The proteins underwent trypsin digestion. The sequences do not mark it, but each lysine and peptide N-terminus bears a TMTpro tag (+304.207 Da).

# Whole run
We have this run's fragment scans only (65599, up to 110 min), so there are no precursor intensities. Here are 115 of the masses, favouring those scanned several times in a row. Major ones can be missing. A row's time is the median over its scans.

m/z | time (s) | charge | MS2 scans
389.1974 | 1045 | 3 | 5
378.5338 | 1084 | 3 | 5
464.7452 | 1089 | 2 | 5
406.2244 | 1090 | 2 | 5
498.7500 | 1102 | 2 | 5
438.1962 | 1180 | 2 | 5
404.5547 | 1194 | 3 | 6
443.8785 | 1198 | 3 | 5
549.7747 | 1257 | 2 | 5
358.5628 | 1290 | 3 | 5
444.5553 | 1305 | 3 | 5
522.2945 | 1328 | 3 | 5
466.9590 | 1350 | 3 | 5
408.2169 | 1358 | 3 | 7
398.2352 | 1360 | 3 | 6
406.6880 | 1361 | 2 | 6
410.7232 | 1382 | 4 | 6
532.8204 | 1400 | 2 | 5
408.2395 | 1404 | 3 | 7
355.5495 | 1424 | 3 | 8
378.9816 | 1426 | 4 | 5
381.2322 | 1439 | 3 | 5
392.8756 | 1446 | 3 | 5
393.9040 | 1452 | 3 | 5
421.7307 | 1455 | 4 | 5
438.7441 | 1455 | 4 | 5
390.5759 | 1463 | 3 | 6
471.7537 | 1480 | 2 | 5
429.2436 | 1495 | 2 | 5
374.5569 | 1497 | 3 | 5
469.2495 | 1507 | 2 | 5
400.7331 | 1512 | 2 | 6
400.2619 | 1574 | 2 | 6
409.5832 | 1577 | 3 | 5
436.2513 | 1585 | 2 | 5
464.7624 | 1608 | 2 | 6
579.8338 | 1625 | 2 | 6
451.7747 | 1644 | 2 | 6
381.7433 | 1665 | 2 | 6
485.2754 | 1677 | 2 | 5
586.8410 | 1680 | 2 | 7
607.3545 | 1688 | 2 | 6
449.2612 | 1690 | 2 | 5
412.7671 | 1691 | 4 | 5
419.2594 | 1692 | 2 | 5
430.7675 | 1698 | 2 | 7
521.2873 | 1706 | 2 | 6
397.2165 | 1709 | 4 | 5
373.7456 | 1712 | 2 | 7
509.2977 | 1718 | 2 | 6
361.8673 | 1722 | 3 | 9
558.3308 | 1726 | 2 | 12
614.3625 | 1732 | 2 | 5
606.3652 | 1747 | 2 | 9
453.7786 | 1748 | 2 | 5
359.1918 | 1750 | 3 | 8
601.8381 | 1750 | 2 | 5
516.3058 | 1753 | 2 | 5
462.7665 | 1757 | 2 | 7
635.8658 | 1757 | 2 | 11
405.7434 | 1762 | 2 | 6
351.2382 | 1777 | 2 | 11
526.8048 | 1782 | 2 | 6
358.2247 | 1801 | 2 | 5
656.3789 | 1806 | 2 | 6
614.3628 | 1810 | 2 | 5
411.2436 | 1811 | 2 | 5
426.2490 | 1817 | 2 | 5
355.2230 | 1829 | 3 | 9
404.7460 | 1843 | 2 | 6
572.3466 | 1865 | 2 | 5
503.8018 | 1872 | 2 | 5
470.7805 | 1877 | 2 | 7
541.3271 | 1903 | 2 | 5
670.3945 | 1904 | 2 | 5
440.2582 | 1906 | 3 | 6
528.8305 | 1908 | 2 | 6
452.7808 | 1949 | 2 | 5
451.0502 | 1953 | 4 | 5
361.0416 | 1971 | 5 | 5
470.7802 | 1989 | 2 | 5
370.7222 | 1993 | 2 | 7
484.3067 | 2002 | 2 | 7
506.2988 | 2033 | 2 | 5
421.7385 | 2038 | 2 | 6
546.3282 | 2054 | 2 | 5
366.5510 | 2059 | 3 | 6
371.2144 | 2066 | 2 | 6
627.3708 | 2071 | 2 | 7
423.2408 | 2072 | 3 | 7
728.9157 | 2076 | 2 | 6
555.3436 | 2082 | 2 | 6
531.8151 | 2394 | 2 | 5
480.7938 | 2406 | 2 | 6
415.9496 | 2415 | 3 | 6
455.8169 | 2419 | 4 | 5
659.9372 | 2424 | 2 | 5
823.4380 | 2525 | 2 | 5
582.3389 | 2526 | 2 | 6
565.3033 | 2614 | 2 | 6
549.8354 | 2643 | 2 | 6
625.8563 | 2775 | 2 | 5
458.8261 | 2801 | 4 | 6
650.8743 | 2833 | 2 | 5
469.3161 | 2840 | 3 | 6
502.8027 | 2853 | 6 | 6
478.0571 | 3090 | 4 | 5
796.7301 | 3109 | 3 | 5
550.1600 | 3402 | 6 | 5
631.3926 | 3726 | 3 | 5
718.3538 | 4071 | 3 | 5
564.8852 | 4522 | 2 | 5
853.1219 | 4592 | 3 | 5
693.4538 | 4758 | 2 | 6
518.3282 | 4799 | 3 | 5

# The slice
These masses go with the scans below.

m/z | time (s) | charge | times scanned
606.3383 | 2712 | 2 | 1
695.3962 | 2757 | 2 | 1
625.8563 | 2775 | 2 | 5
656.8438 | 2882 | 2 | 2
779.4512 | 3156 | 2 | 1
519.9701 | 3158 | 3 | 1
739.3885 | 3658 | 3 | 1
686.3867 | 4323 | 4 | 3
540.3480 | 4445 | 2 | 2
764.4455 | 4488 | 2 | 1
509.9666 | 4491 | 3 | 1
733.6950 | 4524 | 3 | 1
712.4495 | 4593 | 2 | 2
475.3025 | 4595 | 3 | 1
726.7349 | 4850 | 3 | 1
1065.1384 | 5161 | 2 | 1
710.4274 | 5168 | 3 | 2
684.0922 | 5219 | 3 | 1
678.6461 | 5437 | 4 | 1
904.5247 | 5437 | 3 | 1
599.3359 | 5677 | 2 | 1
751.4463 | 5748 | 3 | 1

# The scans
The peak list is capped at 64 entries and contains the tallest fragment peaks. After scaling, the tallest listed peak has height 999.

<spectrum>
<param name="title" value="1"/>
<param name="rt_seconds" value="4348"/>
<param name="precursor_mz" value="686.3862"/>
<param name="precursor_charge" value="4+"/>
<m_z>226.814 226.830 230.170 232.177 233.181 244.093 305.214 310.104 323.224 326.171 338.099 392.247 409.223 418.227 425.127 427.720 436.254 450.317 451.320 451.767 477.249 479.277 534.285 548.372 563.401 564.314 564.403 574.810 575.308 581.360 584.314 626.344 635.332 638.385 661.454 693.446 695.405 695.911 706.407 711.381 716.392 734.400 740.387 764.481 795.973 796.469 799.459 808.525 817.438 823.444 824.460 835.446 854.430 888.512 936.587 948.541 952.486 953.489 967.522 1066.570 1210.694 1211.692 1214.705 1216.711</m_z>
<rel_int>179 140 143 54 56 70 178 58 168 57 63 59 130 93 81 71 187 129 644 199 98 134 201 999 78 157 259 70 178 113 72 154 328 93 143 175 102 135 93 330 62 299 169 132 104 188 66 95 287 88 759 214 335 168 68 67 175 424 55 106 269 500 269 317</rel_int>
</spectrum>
Hits:
- YLGGEELTEAEIKGALRQ(deam)R | low, 55%
- other | low, 45%
Matched peaks: {"824.460": "b5", "1211.692": "b17-NH3++", "953.489": "b6", "305.214": "cleaved tag", "581.360": "b2", "1066.570": "b7", "695.405": "b4", "638.385": "b3"}

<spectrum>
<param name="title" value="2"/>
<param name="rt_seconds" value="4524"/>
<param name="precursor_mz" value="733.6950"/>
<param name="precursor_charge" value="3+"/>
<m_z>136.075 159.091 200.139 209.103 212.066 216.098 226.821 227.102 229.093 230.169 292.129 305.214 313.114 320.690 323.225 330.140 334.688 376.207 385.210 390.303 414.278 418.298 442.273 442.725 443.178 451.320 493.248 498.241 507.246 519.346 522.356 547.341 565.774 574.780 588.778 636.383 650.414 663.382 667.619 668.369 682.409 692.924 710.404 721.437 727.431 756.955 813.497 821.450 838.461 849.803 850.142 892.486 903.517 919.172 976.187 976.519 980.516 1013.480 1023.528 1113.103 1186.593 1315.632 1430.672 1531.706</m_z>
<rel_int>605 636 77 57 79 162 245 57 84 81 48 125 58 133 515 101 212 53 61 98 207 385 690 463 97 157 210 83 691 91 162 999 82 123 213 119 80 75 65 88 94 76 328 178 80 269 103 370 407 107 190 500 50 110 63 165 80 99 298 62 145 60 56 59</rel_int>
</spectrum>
Hits:
- HPETDEYMASADLFLR | high, 99%
Matched peaks: {"507.246": "b6++", "442.273": "b1", "136.075": "immonium Y", "892.486": "y8", "442.725": "b5++", "821.450": "y7", "1023.528": "y9", "588.778": "b7++", "334.688": "b3++", "414.278": "a1", "1186.593": "y10", "305.214": "cleaved tag", "1013.480": "b6", "443.178": "int. PETD", "668.369": "b3", "498.241": "b6-H2O++", "663.382": "y5", "385.210": "b4++", "1315.632": "y11", "1531.706": "y13", "227.102": "int. PE", "1430.672": "y12", "376.207": "b4-H2O++"}

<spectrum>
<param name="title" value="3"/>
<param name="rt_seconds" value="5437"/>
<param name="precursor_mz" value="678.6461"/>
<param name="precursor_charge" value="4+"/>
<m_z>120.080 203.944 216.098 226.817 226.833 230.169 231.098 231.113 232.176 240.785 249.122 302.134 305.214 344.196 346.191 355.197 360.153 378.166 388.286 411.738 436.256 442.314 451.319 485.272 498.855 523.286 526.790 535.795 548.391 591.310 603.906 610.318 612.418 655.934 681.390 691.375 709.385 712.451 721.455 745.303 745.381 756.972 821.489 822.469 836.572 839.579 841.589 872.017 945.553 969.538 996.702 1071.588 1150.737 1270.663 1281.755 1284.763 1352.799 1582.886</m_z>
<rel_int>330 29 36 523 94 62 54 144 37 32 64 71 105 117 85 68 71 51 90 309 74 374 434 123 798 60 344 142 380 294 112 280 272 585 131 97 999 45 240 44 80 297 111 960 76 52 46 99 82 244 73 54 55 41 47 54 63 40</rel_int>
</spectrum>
Hits:
- MSSVLFTEAMSQVLKK | high, 99%
Matched peaks: {"709.385": "b4", "822.469": "b5", "498.855": "y3++", "655.934": "y6++", "451.319": "y1", "548.391": "y4++", "442.314": "y2++", "120.080": "immonium F", "756.972": "y8++", "610.318": "b3", "612.418": "y5++", "969.538": "b6", "721.455": "y7++", "231.113": "int. FT-H2O", "681.390": "a4", "603.906": "y5-NH3++", "821.489": "y9++", "305.214": "cleaved tag", "872.017": "y10++", "691.375": "b4-H2O", "945.553": "y11++", "436.256": "b1", "996.702": "y3", "360.153": "int. FTE-H2O", "302.134": "int. TEA", "249.122": "int. FT", "523.286": "b2", "231.098": "int. TE", "378.166": "int. FTE", "712.451": "y7-H2O++", "1270.663": "b9", "216.098": "int. SQ"}

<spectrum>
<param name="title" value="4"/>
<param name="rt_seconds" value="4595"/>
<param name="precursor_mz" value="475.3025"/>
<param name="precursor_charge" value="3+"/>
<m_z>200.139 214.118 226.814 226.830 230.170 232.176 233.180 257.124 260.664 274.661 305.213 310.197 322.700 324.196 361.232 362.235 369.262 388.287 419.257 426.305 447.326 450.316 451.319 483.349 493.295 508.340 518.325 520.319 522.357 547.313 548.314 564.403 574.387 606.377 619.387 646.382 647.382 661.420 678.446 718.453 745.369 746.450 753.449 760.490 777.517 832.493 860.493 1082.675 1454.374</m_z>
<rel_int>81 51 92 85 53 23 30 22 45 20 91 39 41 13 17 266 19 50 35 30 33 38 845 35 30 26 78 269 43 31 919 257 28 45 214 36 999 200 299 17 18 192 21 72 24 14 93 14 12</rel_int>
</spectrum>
Hits:
- GWVVNLK | high, 99%
Matched peaks: {"647.382": "b3", "548.314": "b2", "451.319": "y1", "678.446": "y3", "520.319": "a2", "362.235": "b1", "564.403": "y2", "619.387": "a3", "661.420": "y3-NH3", "746.450": "b4", "860.493": "b5", "305.213": "cleaved tag", "760.490": "y4-NH3", "214.118": "int. VN", "777.517": "y4", "718.453": "a4", "832.493": "a5"}

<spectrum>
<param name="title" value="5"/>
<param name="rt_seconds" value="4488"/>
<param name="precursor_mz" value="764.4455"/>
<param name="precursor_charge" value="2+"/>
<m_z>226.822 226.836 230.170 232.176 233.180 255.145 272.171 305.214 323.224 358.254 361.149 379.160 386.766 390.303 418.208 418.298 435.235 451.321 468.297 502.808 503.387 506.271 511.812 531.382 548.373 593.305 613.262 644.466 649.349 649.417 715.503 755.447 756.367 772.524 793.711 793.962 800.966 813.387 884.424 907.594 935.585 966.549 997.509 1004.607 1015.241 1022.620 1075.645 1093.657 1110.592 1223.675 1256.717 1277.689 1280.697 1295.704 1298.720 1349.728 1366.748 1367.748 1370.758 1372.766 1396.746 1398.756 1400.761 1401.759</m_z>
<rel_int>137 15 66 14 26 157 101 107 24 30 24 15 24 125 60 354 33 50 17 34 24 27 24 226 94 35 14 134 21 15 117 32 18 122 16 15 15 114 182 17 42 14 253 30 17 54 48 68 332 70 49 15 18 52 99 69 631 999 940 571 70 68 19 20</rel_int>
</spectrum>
Hits:
- LIIAGYSAYPR | high, 99%
Matched peaks: {"418.298": "b1", "1110.592": "y10", "997.509": "y9", "531.382": "b2", "884.424": "y8", "255.145": "y2-NH3", "644.466": "b3", "390.303": "a1", "772.524": "b5", "715.503": "b4", "813.387": "y7", "305.214": "cleaved tag", "272.171": "y2", "1093.657": "b8", "418.208": "y3-NH3", "1022.620": "b7", "1256.717": "b9", "1075.645": "b8-H2O", "935.585": "b6", "593.305": "y5", "435.235": "y3", "755.447": "precursor-H2O++", "1004.607": "b7-H2O", "506.271": "y4", "503.387": "a2", "756.367": "y6", "907.594": "a6", "379.160": "int. AGYS"}

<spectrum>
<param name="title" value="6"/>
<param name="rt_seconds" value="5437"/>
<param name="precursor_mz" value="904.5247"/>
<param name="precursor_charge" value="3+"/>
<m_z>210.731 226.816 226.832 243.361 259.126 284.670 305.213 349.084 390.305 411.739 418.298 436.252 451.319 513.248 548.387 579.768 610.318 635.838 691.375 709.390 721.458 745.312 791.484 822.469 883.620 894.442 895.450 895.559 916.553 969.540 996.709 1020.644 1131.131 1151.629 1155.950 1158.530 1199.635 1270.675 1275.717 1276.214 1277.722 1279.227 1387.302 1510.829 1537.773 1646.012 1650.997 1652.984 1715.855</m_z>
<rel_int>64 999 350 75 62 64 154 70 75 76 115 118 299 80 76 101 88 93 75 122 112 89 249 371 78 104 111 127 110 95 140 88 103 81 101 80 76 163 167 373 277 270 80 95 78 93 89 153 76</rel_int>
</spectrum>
The same neutral mass as scan 3, in a different charge state and at about the same time. Shared peaks include scan 3's b4, b5, b6, b9, y1, y3, y4++ and y7++.
Hits:
- MSSVLFTEAMSQVLKK | high, 99%
Matched peaks: {"822.469": "b5", "451.319": "y1", "1270.675": "b9", "305.213": "cleaved tag", "996.709": "y3", "709.390": "b4", "436.252": "b1", "721.458": "y7++", "1131.131": "b15++", "969.540": "b6", "610.318": "b3", "883.620": "y2", "1199.635": "b8", "548.387": "y4++", "1715.855": "b13", "691.375": "b4-H2O"}

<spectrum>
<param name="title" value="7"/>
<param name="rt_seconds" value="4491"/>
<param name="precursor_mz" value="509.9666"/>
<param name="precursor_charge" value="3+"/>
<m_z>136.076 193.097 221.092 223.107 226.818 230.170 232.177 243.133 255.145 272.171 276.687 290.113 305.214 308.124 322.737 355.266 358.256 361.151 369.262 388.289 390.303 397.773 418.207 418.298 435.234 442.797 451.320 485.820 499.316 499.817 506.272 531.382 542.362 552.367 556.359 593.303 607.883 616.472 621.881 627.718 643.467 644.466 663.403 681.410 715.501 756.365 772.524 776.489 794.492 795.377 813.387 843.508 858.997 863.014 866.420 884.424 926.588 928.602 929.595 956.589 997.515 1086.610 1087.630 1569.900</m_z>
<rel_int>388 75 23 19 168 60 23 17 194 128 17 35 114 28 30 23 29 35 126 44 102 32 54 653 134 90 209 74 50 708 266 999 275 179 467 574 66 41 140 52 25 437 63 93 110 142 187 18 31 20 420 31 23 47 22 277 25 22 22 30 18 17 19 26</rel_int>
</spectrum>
The same neutral mass as scan 5, in a different charge state and at about the same time. Recurring here: that scan's y2, y3, y4, y5, y6, y7, y8 and y9.
Hits:
- LIIAGYSAYPR | high, 99%
Matched peaks: {"531.382": "b2", "418.298": "b1", "593.303": "y5", "644.466": "b3", "813.387": "y7", "136.076": "immonium Y", "884.424": "y8", "506.272": "y4", "255.145": "y2-NH3", "772.524": "b5", "756.365": "y6", "435.234": "y3", "272.171": "y2", "305.214": "cleaved tag", "715.501": "b4", "390.303": "a1", "193.097": "int. GY-CO", "418.207": "y3-NH3", "616.472": "a3", "290.113": "int. GYS-H2O", "308.124": "int. GYS", "221.092": "int. GY", "866.420": "y8-H2O", "795.377": "y7-H2O", "997.515": "y9"}

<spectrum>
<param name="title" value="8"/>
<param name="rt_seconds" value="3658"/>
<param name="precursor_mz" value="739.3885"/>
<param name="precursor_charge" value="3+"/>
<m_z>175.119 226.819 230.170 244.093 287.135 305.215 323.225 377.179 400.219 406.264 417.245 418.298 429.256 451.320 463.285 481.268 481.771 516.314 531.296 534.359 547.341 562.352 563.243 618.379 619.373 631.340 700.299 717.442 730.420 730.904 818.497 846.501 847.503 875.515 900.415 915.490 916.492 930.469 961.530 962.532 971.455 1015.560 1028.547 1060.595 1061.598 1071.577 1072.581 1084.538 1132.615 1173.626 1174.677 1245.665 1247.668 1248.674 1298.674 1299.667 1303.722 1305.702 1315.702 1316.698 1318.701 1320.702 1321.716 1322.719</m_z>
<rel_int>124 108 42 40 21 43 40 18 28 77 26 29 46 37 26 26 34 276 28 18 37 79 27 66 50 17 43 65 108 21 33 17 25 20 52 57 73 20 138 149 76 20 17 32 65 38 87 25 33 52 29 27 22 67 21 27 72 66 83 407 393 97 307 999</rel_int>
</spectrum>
Hits:
- IEAVTGEGAIATVHADSDR | fairly high, 90%
Matched peaks: {"175.119": "y1", "971.455": "y9", "618.379": "b3", "717.442": "b4", "900.415": "y8", "700.299": "y6", "305.215": "cleaved tag", "547.341": "b2", "1132.615": "b9", "818.497": "b5", "418.298": "b1", "563.243": "y5", "1084.538": "y10", "875.515": "b6", "377.179": "y3"}
Apparently also in the isolation window: TGVGVQDVLER, charge 2, m/z 738.92; its peaks: y3 417.245, b2 463.285, y4 516.314, b3 562.352, b4 619.373, y5 631.340, b6 846.501, y8 915.490, b7 961.530, b8 1060.595, y10 1071.577

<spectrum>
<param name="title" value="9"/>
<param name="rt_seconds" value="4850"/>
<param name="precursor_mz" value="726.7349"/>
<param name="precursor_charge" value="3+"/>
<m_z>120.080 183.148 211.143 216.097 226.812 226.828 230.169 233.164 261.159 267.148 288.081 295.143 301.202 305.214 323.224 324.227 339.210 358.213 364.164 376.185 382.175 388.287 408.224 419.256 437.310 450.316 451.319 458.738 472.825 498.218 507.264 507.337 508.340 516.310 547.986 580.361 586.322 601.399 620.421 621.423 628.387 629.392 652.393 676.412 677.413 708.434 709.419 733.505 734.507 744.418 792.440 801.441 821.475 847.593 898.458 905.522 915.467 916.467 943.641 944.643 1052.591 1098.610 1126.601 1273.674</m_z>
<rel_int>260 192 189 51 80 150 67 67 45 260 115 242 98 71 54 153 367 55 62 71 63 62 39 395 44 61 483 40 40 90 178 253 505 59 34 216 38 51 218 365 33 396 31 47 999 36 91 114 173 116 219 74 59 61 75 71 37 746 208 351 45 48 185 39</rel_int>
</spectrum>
Hits:
- NPIN(deam)GDPIFLDPEK | high, 99%
Matched peaks: {"677.413": "y3", "916.467": "b6", "451.319": "y1", "629.392": "b3", "419.256": "b1", "339.210": "y3++", "120.080": "immonium F", "792.440": "y4", "580.361": "y2", "183.148": "int. PI-CO", "211.143": "int. PI", "1126.601": "b8", "744.418": "b4", "288.081": "int. N(deam)GD", "498.218": "int. PIN(deam)GD", "898.458": "b6-H2O", "801.441": "b5", "305.214": "cleaved tag", "376.185": "int. FLD", "905.522": "y5", "233.164": "int. IF-CO", "516.310": "b2", "358.213": "int. PIF", "601.399": "a3", "1098.610": "a8", "1052.591": "y6", "261.159": "int. IF", "1273.674": "b9", "586.322": "int. PIFLD"}

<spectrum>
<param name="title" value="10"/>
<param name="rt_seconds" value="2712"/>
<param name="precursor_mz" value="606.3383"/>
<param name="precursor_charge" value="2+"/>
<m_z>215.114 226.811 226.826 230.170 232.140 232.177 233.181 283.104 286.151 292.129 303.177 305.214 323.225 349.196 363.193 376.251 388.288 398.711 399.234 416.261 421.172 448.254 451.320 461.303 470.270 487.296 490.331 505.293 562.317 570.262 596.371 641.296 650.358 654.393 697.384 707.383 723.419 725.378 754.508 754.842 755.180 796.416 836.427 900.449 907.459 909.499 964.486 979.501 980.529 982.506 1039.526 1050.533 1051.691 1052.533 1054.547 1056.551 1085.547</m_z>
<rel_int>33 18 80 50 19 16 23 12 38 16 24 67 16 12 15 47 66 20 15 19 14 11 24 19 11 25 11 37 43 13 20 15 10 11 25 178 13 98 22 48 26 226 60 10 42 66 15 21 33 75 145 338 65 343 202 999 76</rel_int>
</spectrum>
Hits:
- AEGYALAGR | high, 99%
Matched peaks: {"796.416": "b5", "707.383": "y7", "725.378": "b4", "305.214": "cleaved tag", "909.499": "b6", "836.427": "y8", "376.251": "b1", "562.317": "b3", "286.151": "y3-NH3", "505.293": "b2", "980.529": "b7", "215.114": "y2-NH3", "697.384": "a4", "487.296": "y5", "303.177": "y3", "416.261": "y4", "232.140": "y2", "292.129": "int. GYA", "399.234": "y4-NH3", "421.172": "int. EGYA", "470.270": "y5-NH3", "650.358": "y6"}

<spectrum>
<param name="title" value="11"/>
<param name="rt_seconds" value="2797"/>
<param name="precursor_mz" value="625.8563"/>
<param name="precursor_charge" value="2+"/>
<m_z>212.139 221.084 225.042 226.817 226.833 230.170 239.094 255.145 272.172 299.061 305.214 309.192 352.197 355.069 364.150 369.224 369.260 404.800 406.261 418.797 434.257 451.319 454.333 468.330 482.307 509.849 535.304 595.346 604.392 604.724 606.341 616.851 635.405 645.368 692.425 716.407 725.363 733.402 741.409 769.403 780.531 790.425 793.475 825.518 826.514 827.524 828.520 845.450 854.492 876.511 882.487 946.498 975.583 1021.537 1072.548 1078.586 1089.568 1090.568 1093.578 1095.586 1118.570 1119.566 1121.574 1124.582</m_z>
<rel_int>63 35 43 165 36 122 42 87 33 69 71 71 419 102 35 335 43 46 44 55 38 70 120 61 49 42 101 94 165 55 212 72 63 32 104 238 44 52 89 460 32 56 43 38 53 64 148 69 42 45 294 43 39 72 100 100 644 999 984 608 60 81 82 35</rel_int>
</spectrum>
Hits:
- TEAYIPPR | high, 99%
Matched peaks: {"769.403": "b4", "352.197": "y3-NH3", "369.224": "y3", "882.487": "b5", "716.407": "y6", "606.341": "b3", "535.304": "b2", "741.409": "a4", "255.145": "y2-NH3", "616.851": "precursor-H2O++", "305.214": "cleaved tag", "845.450": "y7", "482.307": "y4", "406.261": "b1", "854.492": "a5", "364.150": "int. EAY", "272.172": "y2", "645.368": "y5"}

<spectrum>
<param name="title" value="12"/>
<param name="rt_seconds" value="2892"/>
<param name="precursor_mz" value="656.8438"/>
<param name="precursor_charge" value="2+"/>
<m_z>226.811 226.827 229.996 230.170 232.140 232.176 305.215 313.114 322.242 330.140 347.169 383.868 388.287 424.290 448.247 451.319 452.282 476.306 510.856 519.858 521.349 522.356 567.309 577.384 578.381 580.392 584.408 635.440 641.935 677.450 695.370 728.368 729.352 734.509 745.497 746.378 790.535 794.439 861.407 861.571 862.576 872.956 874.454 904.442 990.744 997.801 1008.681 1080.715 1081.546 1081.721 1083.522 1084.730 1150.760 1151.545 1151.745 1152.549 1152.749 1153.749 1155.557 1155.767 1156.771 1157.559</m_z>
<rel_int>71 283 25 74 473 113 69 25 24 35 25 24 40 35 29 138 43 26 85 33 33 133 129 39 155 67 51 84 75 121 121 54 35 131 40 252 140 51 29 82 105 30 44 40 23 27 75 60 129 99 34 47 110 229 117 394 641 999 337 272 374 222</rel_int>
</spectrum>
Hits:
- FDQVTADGR | high, 99%
Matched peaks: {"232.140": "y2", "746.378": "y7", "1081.546": "b7", "567.309": "b2", "695.370": "b3", "305.215": "cleaved tag", "728.368": "y7-H2O", "794.439": "b4", "452.282": "b1", "424.290": "a1", "330.140": "y3-NH3", "729.352": "y7-NH3", "861.407": "y8", "347.169": "y3"}

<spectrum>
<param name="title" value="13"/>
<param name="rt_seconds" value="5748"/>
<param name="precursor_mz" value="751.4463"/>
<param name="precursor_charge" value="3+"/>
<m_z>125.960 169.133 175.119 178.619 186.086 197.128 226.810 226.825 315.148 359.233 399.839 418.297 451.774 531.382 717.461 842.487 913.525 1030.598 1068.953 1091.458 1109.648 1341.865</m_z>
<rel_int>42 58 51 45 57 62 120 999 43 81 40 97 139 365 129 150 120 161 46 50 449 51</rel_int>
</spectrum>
Hits:
- LLWQGAGLPVAPWVALTR | fairly high, 90%
Matched peaks: {"1109.648": "y10", "531.382": "b2", "1030.598": "b7", "842.487": "y7", "717.461": "b3", "913.525": "y8", "418.297": "b1", "197.128": "int. PV", "169.133": "int. PV-CO", "186.086": "int. QG", "175.119": "y1"}

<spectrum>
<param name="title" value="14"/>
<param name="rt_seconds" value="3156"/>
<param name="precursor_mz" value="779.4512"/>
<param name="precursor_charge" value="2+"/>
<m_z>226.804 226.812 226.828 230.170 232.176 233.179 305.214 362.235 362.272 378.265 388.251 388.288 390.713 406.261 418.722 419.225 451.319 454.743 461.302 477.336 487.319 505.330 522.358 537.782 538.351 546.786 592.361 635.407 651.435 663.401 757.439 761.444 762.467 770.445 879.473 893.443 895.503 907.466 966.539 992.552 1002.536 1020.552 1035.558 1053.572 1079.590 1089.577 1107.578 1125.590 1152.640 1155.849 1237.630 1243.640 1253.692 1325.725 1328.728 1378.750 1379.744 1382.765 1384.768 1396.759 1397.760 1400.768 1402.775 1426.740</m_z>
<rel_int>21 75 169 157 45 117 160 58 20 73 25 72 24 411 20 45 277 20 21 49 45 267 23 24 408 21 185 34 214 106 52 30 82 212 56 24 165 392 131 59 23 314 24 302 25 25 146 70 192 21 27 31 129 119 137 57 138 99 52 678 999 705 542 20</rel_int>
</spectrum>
Hits:
- TVSADELSK | high, 99%
Matched peaks: {"406.261": "b1", "538.351": "y2", "907.466": "b6", "1020.552": "b7", "1053.572": "y7", "451.319": "y1", "505.330": "b2", "651.435": "y3", "770.445": "precursor-H2O++", "1152.640": "y8", "592.361": "b3", "895.503": "y5", "305.214": "cleaved tag", "1107.578": "b8", "966.539": "y6", "663.401": "b4", "762.467": "y4-H2O", "378.265": "a1", "992.552": "a7", "879.473": "a6", "477.336": "a2", "487.319": "b2-H2O", "635.407": "a4", "1079.590": "a8", "1089.577": "b8-H2O", "1035.558": "y7-H2O", "1002.536": "b7-H2O"}

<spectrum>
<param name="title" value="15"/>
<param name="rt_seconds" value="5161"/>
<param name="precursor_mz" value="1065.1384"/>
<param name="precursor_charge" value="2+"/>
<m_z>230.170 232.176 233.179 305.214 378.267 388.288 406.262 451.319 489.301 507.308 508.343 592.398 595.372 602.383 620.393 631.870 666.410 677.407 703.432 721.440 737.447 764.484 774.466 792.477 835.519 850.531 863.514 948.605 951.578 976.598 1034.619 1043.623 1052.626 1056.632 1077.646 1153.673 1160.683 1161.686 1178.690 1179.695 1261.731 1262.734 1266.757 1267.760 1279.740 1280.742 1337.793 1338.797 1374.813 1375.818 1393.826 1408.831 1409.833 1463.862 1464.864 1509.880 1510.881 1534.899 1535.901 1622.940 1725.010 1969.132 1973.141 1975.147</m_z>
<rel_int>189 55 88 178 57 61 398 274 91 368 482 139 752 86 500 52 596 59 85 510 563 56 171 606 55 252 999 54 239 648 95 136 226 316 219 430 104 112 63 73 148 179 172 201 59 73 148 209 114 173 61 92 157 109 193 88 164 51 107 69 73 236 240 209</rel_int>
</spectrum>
Hits:
- TTLTAAITTTLAASGK | high, 99%
Matched peaks: {"863.514": "b6", "595.372": "y3", "976.598": "b7", "792.477": "b5", "666.410": "y4", "737.447": "y5", "721.440": "b4", "620.393": "b3", "508.343": "y2", "1153.673": "y9", "406.262": "b1", "507.308": "b2", "1056.632": "precursor-NH3++", "451.319": "y1", "850.531": "y6", "951.578": "y7", "1052.626": "y8", "1077.646": "b8", "1338.797": "y11 M+1", "1267.760": "y10 M+1", "1464.864": "b12 M+1", "1262.734": "b10-H2O M+1", "305.214": "cleaved tag", "1375.818": "b11-H2O M+1", "1266.757": "y10", "774.466": "b5-H2O", "1409.833": "y12 M+1", "1337.793": "y11", "1261.731": "b10-H2O", "592.398": "a3", "1374.813": "b11-H2O", "1161.686": "b9-H2O M+1", "1463.862": "b12", "1160.683": "b9-H2O", "1034.619": "y8-H2O", "1408.831": "y12", "489.301": "b2-H2O", "1509.880": "y13", "602.383": "b3-H2O", "703.432": "b4-H2O", "1179.695": "b9 M+1", "1280.742": "b10 M+1", "1178.690": "b9", "1279.740": "b10", "378.267": "a1", "764.484": "a5", "835.519": "a6", "948.605": "a7", "1534.899": "b13"}

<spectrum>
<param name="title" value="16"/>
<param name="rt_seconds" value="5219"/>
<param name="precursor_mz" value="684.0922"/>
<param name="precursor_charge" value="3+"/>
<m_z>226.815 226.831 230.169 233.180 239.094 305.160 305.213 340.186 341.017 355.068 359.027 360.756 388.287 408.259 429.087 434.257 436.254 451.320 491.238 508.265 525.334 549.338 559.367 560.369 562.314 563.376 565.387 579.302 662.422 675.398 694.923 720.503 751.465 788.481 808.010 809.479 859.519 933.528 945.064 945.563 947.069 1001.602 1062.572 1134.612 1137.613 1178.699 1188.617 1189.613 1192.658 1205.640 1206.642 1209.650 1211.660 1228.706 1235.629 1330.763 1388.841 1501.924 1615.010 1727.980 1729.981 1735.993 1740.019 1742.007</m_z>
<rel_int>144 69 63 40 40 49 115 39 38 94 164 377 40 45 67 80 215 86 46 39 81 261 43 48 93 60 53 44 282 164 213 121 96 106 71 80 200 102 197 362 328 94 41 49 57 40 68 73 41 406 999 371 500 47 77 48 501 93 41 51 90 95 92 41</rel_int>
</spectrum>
Hits:
- MILPLEITDLRK | high, 99%
Matched peaks: {"1388.841": "y9", "360.756": "y3++", "662.422": "b3", "549.338": "b2", "436.254": "b1", "694.923": "y9++", "720.503": "y3", "305.213": "cleaved tag", "751.465": "y10++", "1001.602": "b6", "1501.924": "y10", "451.320": "y1", "525.334": "y6++", "808.010": "y11++", "1330.763": "b9", "408.259": "a1", "1615.010": "y11", "1178.699": "y7", "340.186": "int. PLE"}
Apparently also in the isolation window: EQILAWFR, charge 2, m/z 683.89; its peaks: y3 508.265, b2 562.314, y4 579.302, b3 675.398, b4 788.481, b5 859.519, y7 933.528

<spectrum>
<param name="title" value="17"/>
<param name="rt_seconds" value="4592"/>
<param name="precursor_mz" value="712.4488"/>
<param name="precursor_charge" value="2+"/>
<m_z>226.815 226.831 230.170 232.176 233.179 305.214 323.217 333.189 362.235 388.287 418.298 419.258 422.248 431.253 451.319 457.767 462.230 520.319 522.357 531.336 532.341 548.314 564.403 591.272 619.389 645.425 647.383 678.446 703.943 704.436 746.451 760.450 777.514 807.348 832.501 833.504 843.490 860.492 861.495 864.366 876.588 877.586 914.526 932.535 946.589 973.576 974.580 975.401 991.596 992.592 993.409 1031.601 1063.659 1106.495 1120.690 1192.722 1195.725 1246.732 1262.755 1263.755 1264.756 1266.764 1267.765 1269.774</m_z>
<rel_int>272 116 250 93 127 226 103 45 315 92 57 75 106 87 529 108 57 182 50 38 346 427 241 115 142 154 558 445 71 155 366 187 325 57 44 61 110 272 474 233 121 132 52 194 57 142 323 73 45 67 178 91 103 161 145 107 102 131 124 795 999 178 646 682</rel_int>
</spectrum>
The same neutral mass as scan 4, at another charge and at about the same time. The peaks in common include scan 4's b2, b3, b4, b5, y1, y2, y3 and y4.
Hits:
- GWVVNLK | high, 99%
Matched peaks: {"647.383": "b3", "451.319": "y1", "678.446": "y3", "548.314": "b2", "746.451": "b4", "777.514": "y4", "362.235": "b1", "860.492": "b5", "564.403": "y2", "305.214": "cleaved tag", "520.319": "a2", "619.389": "a3", "973.576": "b6", "877.586": "y5 M+1", "876.588": "y5", "832.501": "a5"}
Apparently also in the isolation window: NLLDTAVLEGTDEESAR, charge 3, m/z 713.04; its peaks: y3 333.189, y4 462.230, b2 532.341, y5 591.272, b3 645.425, b4 760.450, y7 807.348, b5 861.495, y8 864.366, b6 932.535, y9 993.409, b7 1031.601, y10 1106.495

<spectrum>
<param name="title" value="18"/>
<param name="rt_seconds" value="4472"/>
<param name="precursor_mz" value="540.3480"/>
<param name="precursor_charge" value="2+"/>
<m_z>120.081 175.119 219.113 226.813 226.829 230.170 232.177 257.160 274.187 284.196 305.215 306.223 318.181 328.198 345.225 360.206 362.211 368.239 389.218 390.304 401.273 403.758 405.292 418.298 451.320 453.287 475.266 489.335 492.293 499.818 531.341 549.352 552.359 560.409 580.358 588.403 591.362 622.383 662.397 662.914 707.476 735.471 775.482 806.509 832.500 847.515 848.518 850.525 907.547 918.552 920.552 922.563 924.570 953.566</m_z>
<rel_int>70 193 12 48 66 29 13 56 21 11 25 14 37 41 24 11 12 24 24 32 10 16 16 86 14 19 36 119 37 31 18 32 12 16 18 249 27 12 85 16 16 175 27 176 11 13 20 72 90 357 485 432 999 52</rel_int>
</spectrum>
Hits:
- LAVFAVR | high, 99%
Matched peaks: {"588.403": "b3", "175.119": "y1", "806.509": "b5", "735.471": "b4", "489.335": "b2", "418.298": "b1", "662.397": "y6", "120.081": "immonium F", "257.160": "y2-NH3", "328.198": "y3-NH3", "318.181": "int. AVF", "492.293": "y4", "475.266": "y4-NH3", "390.304": "a1", "591.362": "y5", "305.215": "cleaved tag", "389.218": "int. AVFA", "345.225": "y3", "274.187": "y2", "531.341": "precursor-H2O++", "707.476": "a4", "560.409": "a3"}

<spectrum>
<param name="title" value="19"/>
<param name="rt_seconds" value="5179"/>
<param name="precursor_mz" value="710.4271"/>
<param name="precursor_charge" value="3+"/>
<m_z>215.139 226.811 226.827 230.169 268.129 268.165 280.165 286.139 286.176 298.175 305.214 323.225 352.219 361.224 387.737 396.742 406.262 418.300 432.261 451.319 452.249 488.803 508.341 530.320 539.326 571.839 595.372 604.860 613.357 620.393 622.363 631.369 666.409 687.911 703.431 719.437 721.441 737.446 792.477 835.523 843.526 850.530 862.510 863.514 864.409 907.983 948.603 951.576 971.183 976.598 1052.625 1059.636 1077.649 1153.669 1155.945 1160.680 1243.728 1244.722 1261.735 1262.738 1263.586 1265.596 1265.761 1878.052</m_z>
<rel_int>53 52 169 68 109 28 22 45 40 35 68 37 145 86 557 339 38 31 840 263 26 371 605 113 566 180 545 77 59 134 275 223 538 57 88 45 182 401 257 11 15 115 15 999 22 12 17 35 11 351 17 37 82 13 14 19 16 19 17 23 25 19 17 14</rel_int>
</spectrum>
Same neutral mass as scan 15, in a different charge state and at about the same time. Shared peaks include scan 15's y2, y3, y4, y5, y6, y7, y8 and y9.
Hits:
- TTLTAAITTTLAASGK | high, 99%
Matched peaks: {"863.514": "b6", "508.341": "y2", "595.372": "y3", "666.409": "y4", "737.446": "y5", "976.598": "b7", "451.319": "y1", "792.477": "b5", "721.441": "b4", "620.393": "b3", "850.530": "y6", "703.431": "b4-H2O", "1077.649": "b8", "305.214": "cleaved tag", "215.139": "int. TL", "719.437": "y5-H2O", "286.176": "int. LTA", "406.262": "b1", "1059.636": "b8-H2O", "951.576": "y7", "268.165": "int. LTA-H2O", "1262.738": "b10-H2O M+1", "1160.680": "b9-H2O", "948.603": "a7", "1261.735": "b10-H2O", "1052.625": "y8", "862.510": "y15++", "1153.669": "y9", "835.523": "a6"}

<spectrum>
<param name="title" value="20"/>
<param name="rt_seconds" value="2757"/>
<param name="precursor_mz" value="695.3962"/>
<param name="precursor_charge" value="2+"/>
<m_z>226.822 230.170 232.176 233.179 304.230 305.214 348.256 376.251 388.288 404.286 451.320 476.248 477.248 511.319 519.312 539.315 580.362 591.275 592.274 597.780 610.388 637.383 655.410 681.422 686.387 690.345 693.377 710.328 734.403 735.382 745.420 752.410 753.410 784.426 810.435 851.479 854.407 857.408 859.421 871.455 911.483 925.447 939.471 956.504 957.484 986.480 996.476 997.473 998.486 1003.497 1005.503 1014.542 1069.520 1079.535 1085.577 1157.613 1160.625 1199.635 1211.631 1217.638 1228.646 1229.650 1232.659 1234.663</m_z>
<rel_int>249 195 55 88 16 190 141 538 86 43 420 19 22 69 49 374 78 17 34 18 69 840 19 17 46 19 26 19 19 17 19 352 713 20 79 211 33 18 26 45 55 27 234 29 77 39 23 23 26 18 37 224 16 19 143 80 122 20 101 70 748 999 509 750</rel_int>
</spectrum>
Hits:
- AYVDGEK | high, 99%
Matched peaks: {"637.383": "y3", "753.410": "b4", "376.251": "b1", "451.320": "y1", "539.315": "b2", "752.410": "y4", "939.471": "b6", "1014.542": "y6", "851.479": "y5", "305.214": "cleaved tag", "348.256": "a1", "810.435": "b5", "580.362": "y2", "511.319": "a2", "610.388": "a3", "911.483": "a6", "686.387": "precursor-H2O++", "734.403": "y4-H2O", "735.382": "y4-NH3"}

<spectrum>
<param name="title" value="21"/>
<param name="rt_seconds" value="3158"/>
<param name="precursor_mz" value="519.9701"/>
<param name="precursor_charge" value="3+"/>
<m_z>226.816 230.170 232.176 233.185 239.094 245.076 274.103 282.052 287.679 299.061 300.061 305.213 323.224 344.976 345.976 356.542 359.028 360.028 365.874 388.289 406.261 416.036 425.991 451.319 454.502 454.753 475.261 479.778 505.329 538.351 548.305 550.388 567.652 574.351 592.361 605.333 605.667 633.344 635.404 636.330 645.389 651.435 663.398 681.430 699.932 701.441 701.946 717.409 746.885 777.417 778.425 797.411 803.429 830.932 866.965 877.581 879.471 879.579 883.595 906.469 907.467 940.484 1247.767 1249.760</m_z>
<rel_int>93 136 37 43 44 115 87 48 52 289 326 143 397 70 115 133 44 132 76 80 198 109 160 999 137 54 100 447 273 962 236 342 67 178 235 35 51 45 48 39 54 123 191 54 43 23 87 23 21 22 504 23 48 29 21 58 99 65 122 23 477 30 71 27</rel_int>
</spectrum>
The same neutral mass as scan 14, in a different charge state and at about the same time. Shared peaks include scan 14's b1, b2, b3, b4, b6, y1, y2 and y3.
Hits:
- TVSADELSK | high, 99%
Matched peaks: {"451.319": "y1", "538.351": "y2", "778.425": "b5", "907.467": "b6", "505.329": "b2", "592.361": "b3", "406.261": "b1", "663.398": "b4", "574.351": "b3-H2O", "305.213": "cleaved tag", "651.435": "y3", "245.076": "int. DE", "475.261": "y6-NH3++", "879.471": "a6", "274.103": "int. SAD", "645.389": "b4-H2O", "635.404": "a4"}

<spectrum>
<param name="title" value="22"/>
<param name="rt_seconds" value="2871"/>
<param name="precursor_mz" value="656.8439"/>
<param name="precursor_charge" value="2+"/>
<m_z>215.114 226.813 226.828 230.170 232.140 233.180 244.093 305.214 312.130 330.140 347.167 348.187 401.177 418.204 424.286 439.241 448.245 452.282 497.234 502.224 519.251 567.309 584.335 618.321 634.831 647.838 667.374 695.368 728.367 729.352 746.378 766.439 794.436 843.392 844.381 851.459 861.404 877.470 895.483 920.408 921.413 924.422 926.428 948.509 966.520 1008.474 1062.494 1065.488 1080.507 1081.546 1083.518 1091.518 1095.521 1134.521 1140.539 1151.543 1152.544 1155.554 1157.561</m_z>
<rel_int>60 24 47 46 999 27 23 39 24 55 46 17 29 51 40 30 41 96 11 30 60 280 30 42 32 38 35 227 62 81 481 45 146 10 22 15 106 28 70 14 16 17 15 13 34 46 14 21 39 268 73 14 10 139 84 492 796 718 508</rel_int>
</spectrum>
Same precursor as scan 12 and at about the same time. Shared peaks include that scan's b2, b3, b4, b7, y2, y3, y7 and y8.
Hits:
- FDQVTADGR | high, 99%
Matched peaks: {"232.140": "y2", "746.378": "y7", "567.309": "b2", "1081.546": "b7", "695.368": "b3", "794.436": "b4", "861.404": "y8", "452.282": "b1", "729.352": "y7-NH3", "895.483": "b5", "728.367": "y7-H2O", "519.251": "y5", "215.114": "y2-NH3", "330.140": "y3-NH3", "418.204": "y4", "347.167": "y3", "766.439": "a4", "618.321": "y6", "424.286": "a1", "305.214": "cleaved tag", "647.838": "precursor-H2O++", "667.374": "a3", "966.520": "b6", "502.224": "y5-NH3", "401.177": "y4-NH3", "877.470": "b5-H2O", "244.093": "int. DQ", "844.381": "y8-NH3", "948.509": "b6-H2O", "843.392": "y8-H2O"}

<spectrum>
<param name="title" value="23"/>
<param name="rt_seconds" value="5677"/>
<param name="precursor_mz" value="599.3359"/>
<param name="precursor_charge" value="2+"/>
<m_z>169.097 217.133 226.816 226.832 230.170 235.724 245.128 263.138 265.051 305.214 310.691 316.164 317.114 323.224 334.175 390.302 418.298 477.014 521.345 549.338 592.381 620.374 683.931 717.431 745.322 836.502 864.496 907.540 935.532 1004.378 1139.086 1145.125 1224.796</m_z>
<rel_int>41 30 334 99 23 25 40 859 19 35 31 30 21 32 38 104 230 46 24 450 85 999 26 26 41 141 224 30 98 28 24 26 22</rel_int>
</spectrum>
Hits:
- LMAPFAPF | high, 99%
Matched peaks: {"620.374": "b3", "263.138": "y2", "549.338": "b2", "418.298": "b1", "864.496": "b5", "836.502": "a5", "390.302": "a1", "935.532": "b6", "592.381": "a3", "169.097": "int. AP", "245.128": "y2-H2O", "334.175": "y3", "305.214": "cleaved tag", "907.540": "a6", "316.164": "y3-H2O", "717.431": "b4", "521.345": "a2"}

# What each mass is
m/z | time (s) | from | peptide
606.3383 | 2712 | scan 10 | AEGYALAGR
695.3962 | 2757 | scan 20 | AYVDGEK
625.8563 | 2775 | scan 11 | TEAYIPPR
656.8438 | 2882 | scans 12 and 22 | FDQVTADGR
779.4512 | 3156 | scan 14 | TVSADELSK
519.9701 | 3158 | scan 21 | TVSADELSK
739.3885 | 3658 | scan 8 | IEAVTGEGAIATVHADSDR
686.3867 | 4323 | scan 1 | YLGGEELTEAEIKGALRQ(deam)R (uncertain)
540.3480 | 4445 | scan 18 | LAVFAVR
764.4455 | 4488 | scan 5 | LIIAGYSAYPR
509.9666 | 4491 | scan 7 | LIIAGYSAYPR
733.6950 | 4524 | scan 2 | HPETDEYMASADLFLR
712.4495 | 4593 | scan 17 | GWVVNLK
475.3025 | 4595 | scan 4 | GWVVNLK
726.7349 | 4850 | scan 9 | NPIN(deam)GDPIFLDPEK
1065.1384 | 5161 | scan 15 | TTLTAAITTTLAASGK
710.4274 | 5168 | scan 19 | TTLTAAITTTLAASGK
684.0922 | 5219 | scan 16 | MILPLEITDLRK
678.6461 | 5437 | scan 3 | MSSVLFTEAMSQVLKK
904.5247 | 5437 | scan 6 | MSSVLFTEAMSQVLKK
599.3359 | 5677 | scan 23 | LMAPFAPF
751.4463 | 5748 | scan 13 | LLWQGAGLPVAPWVALTR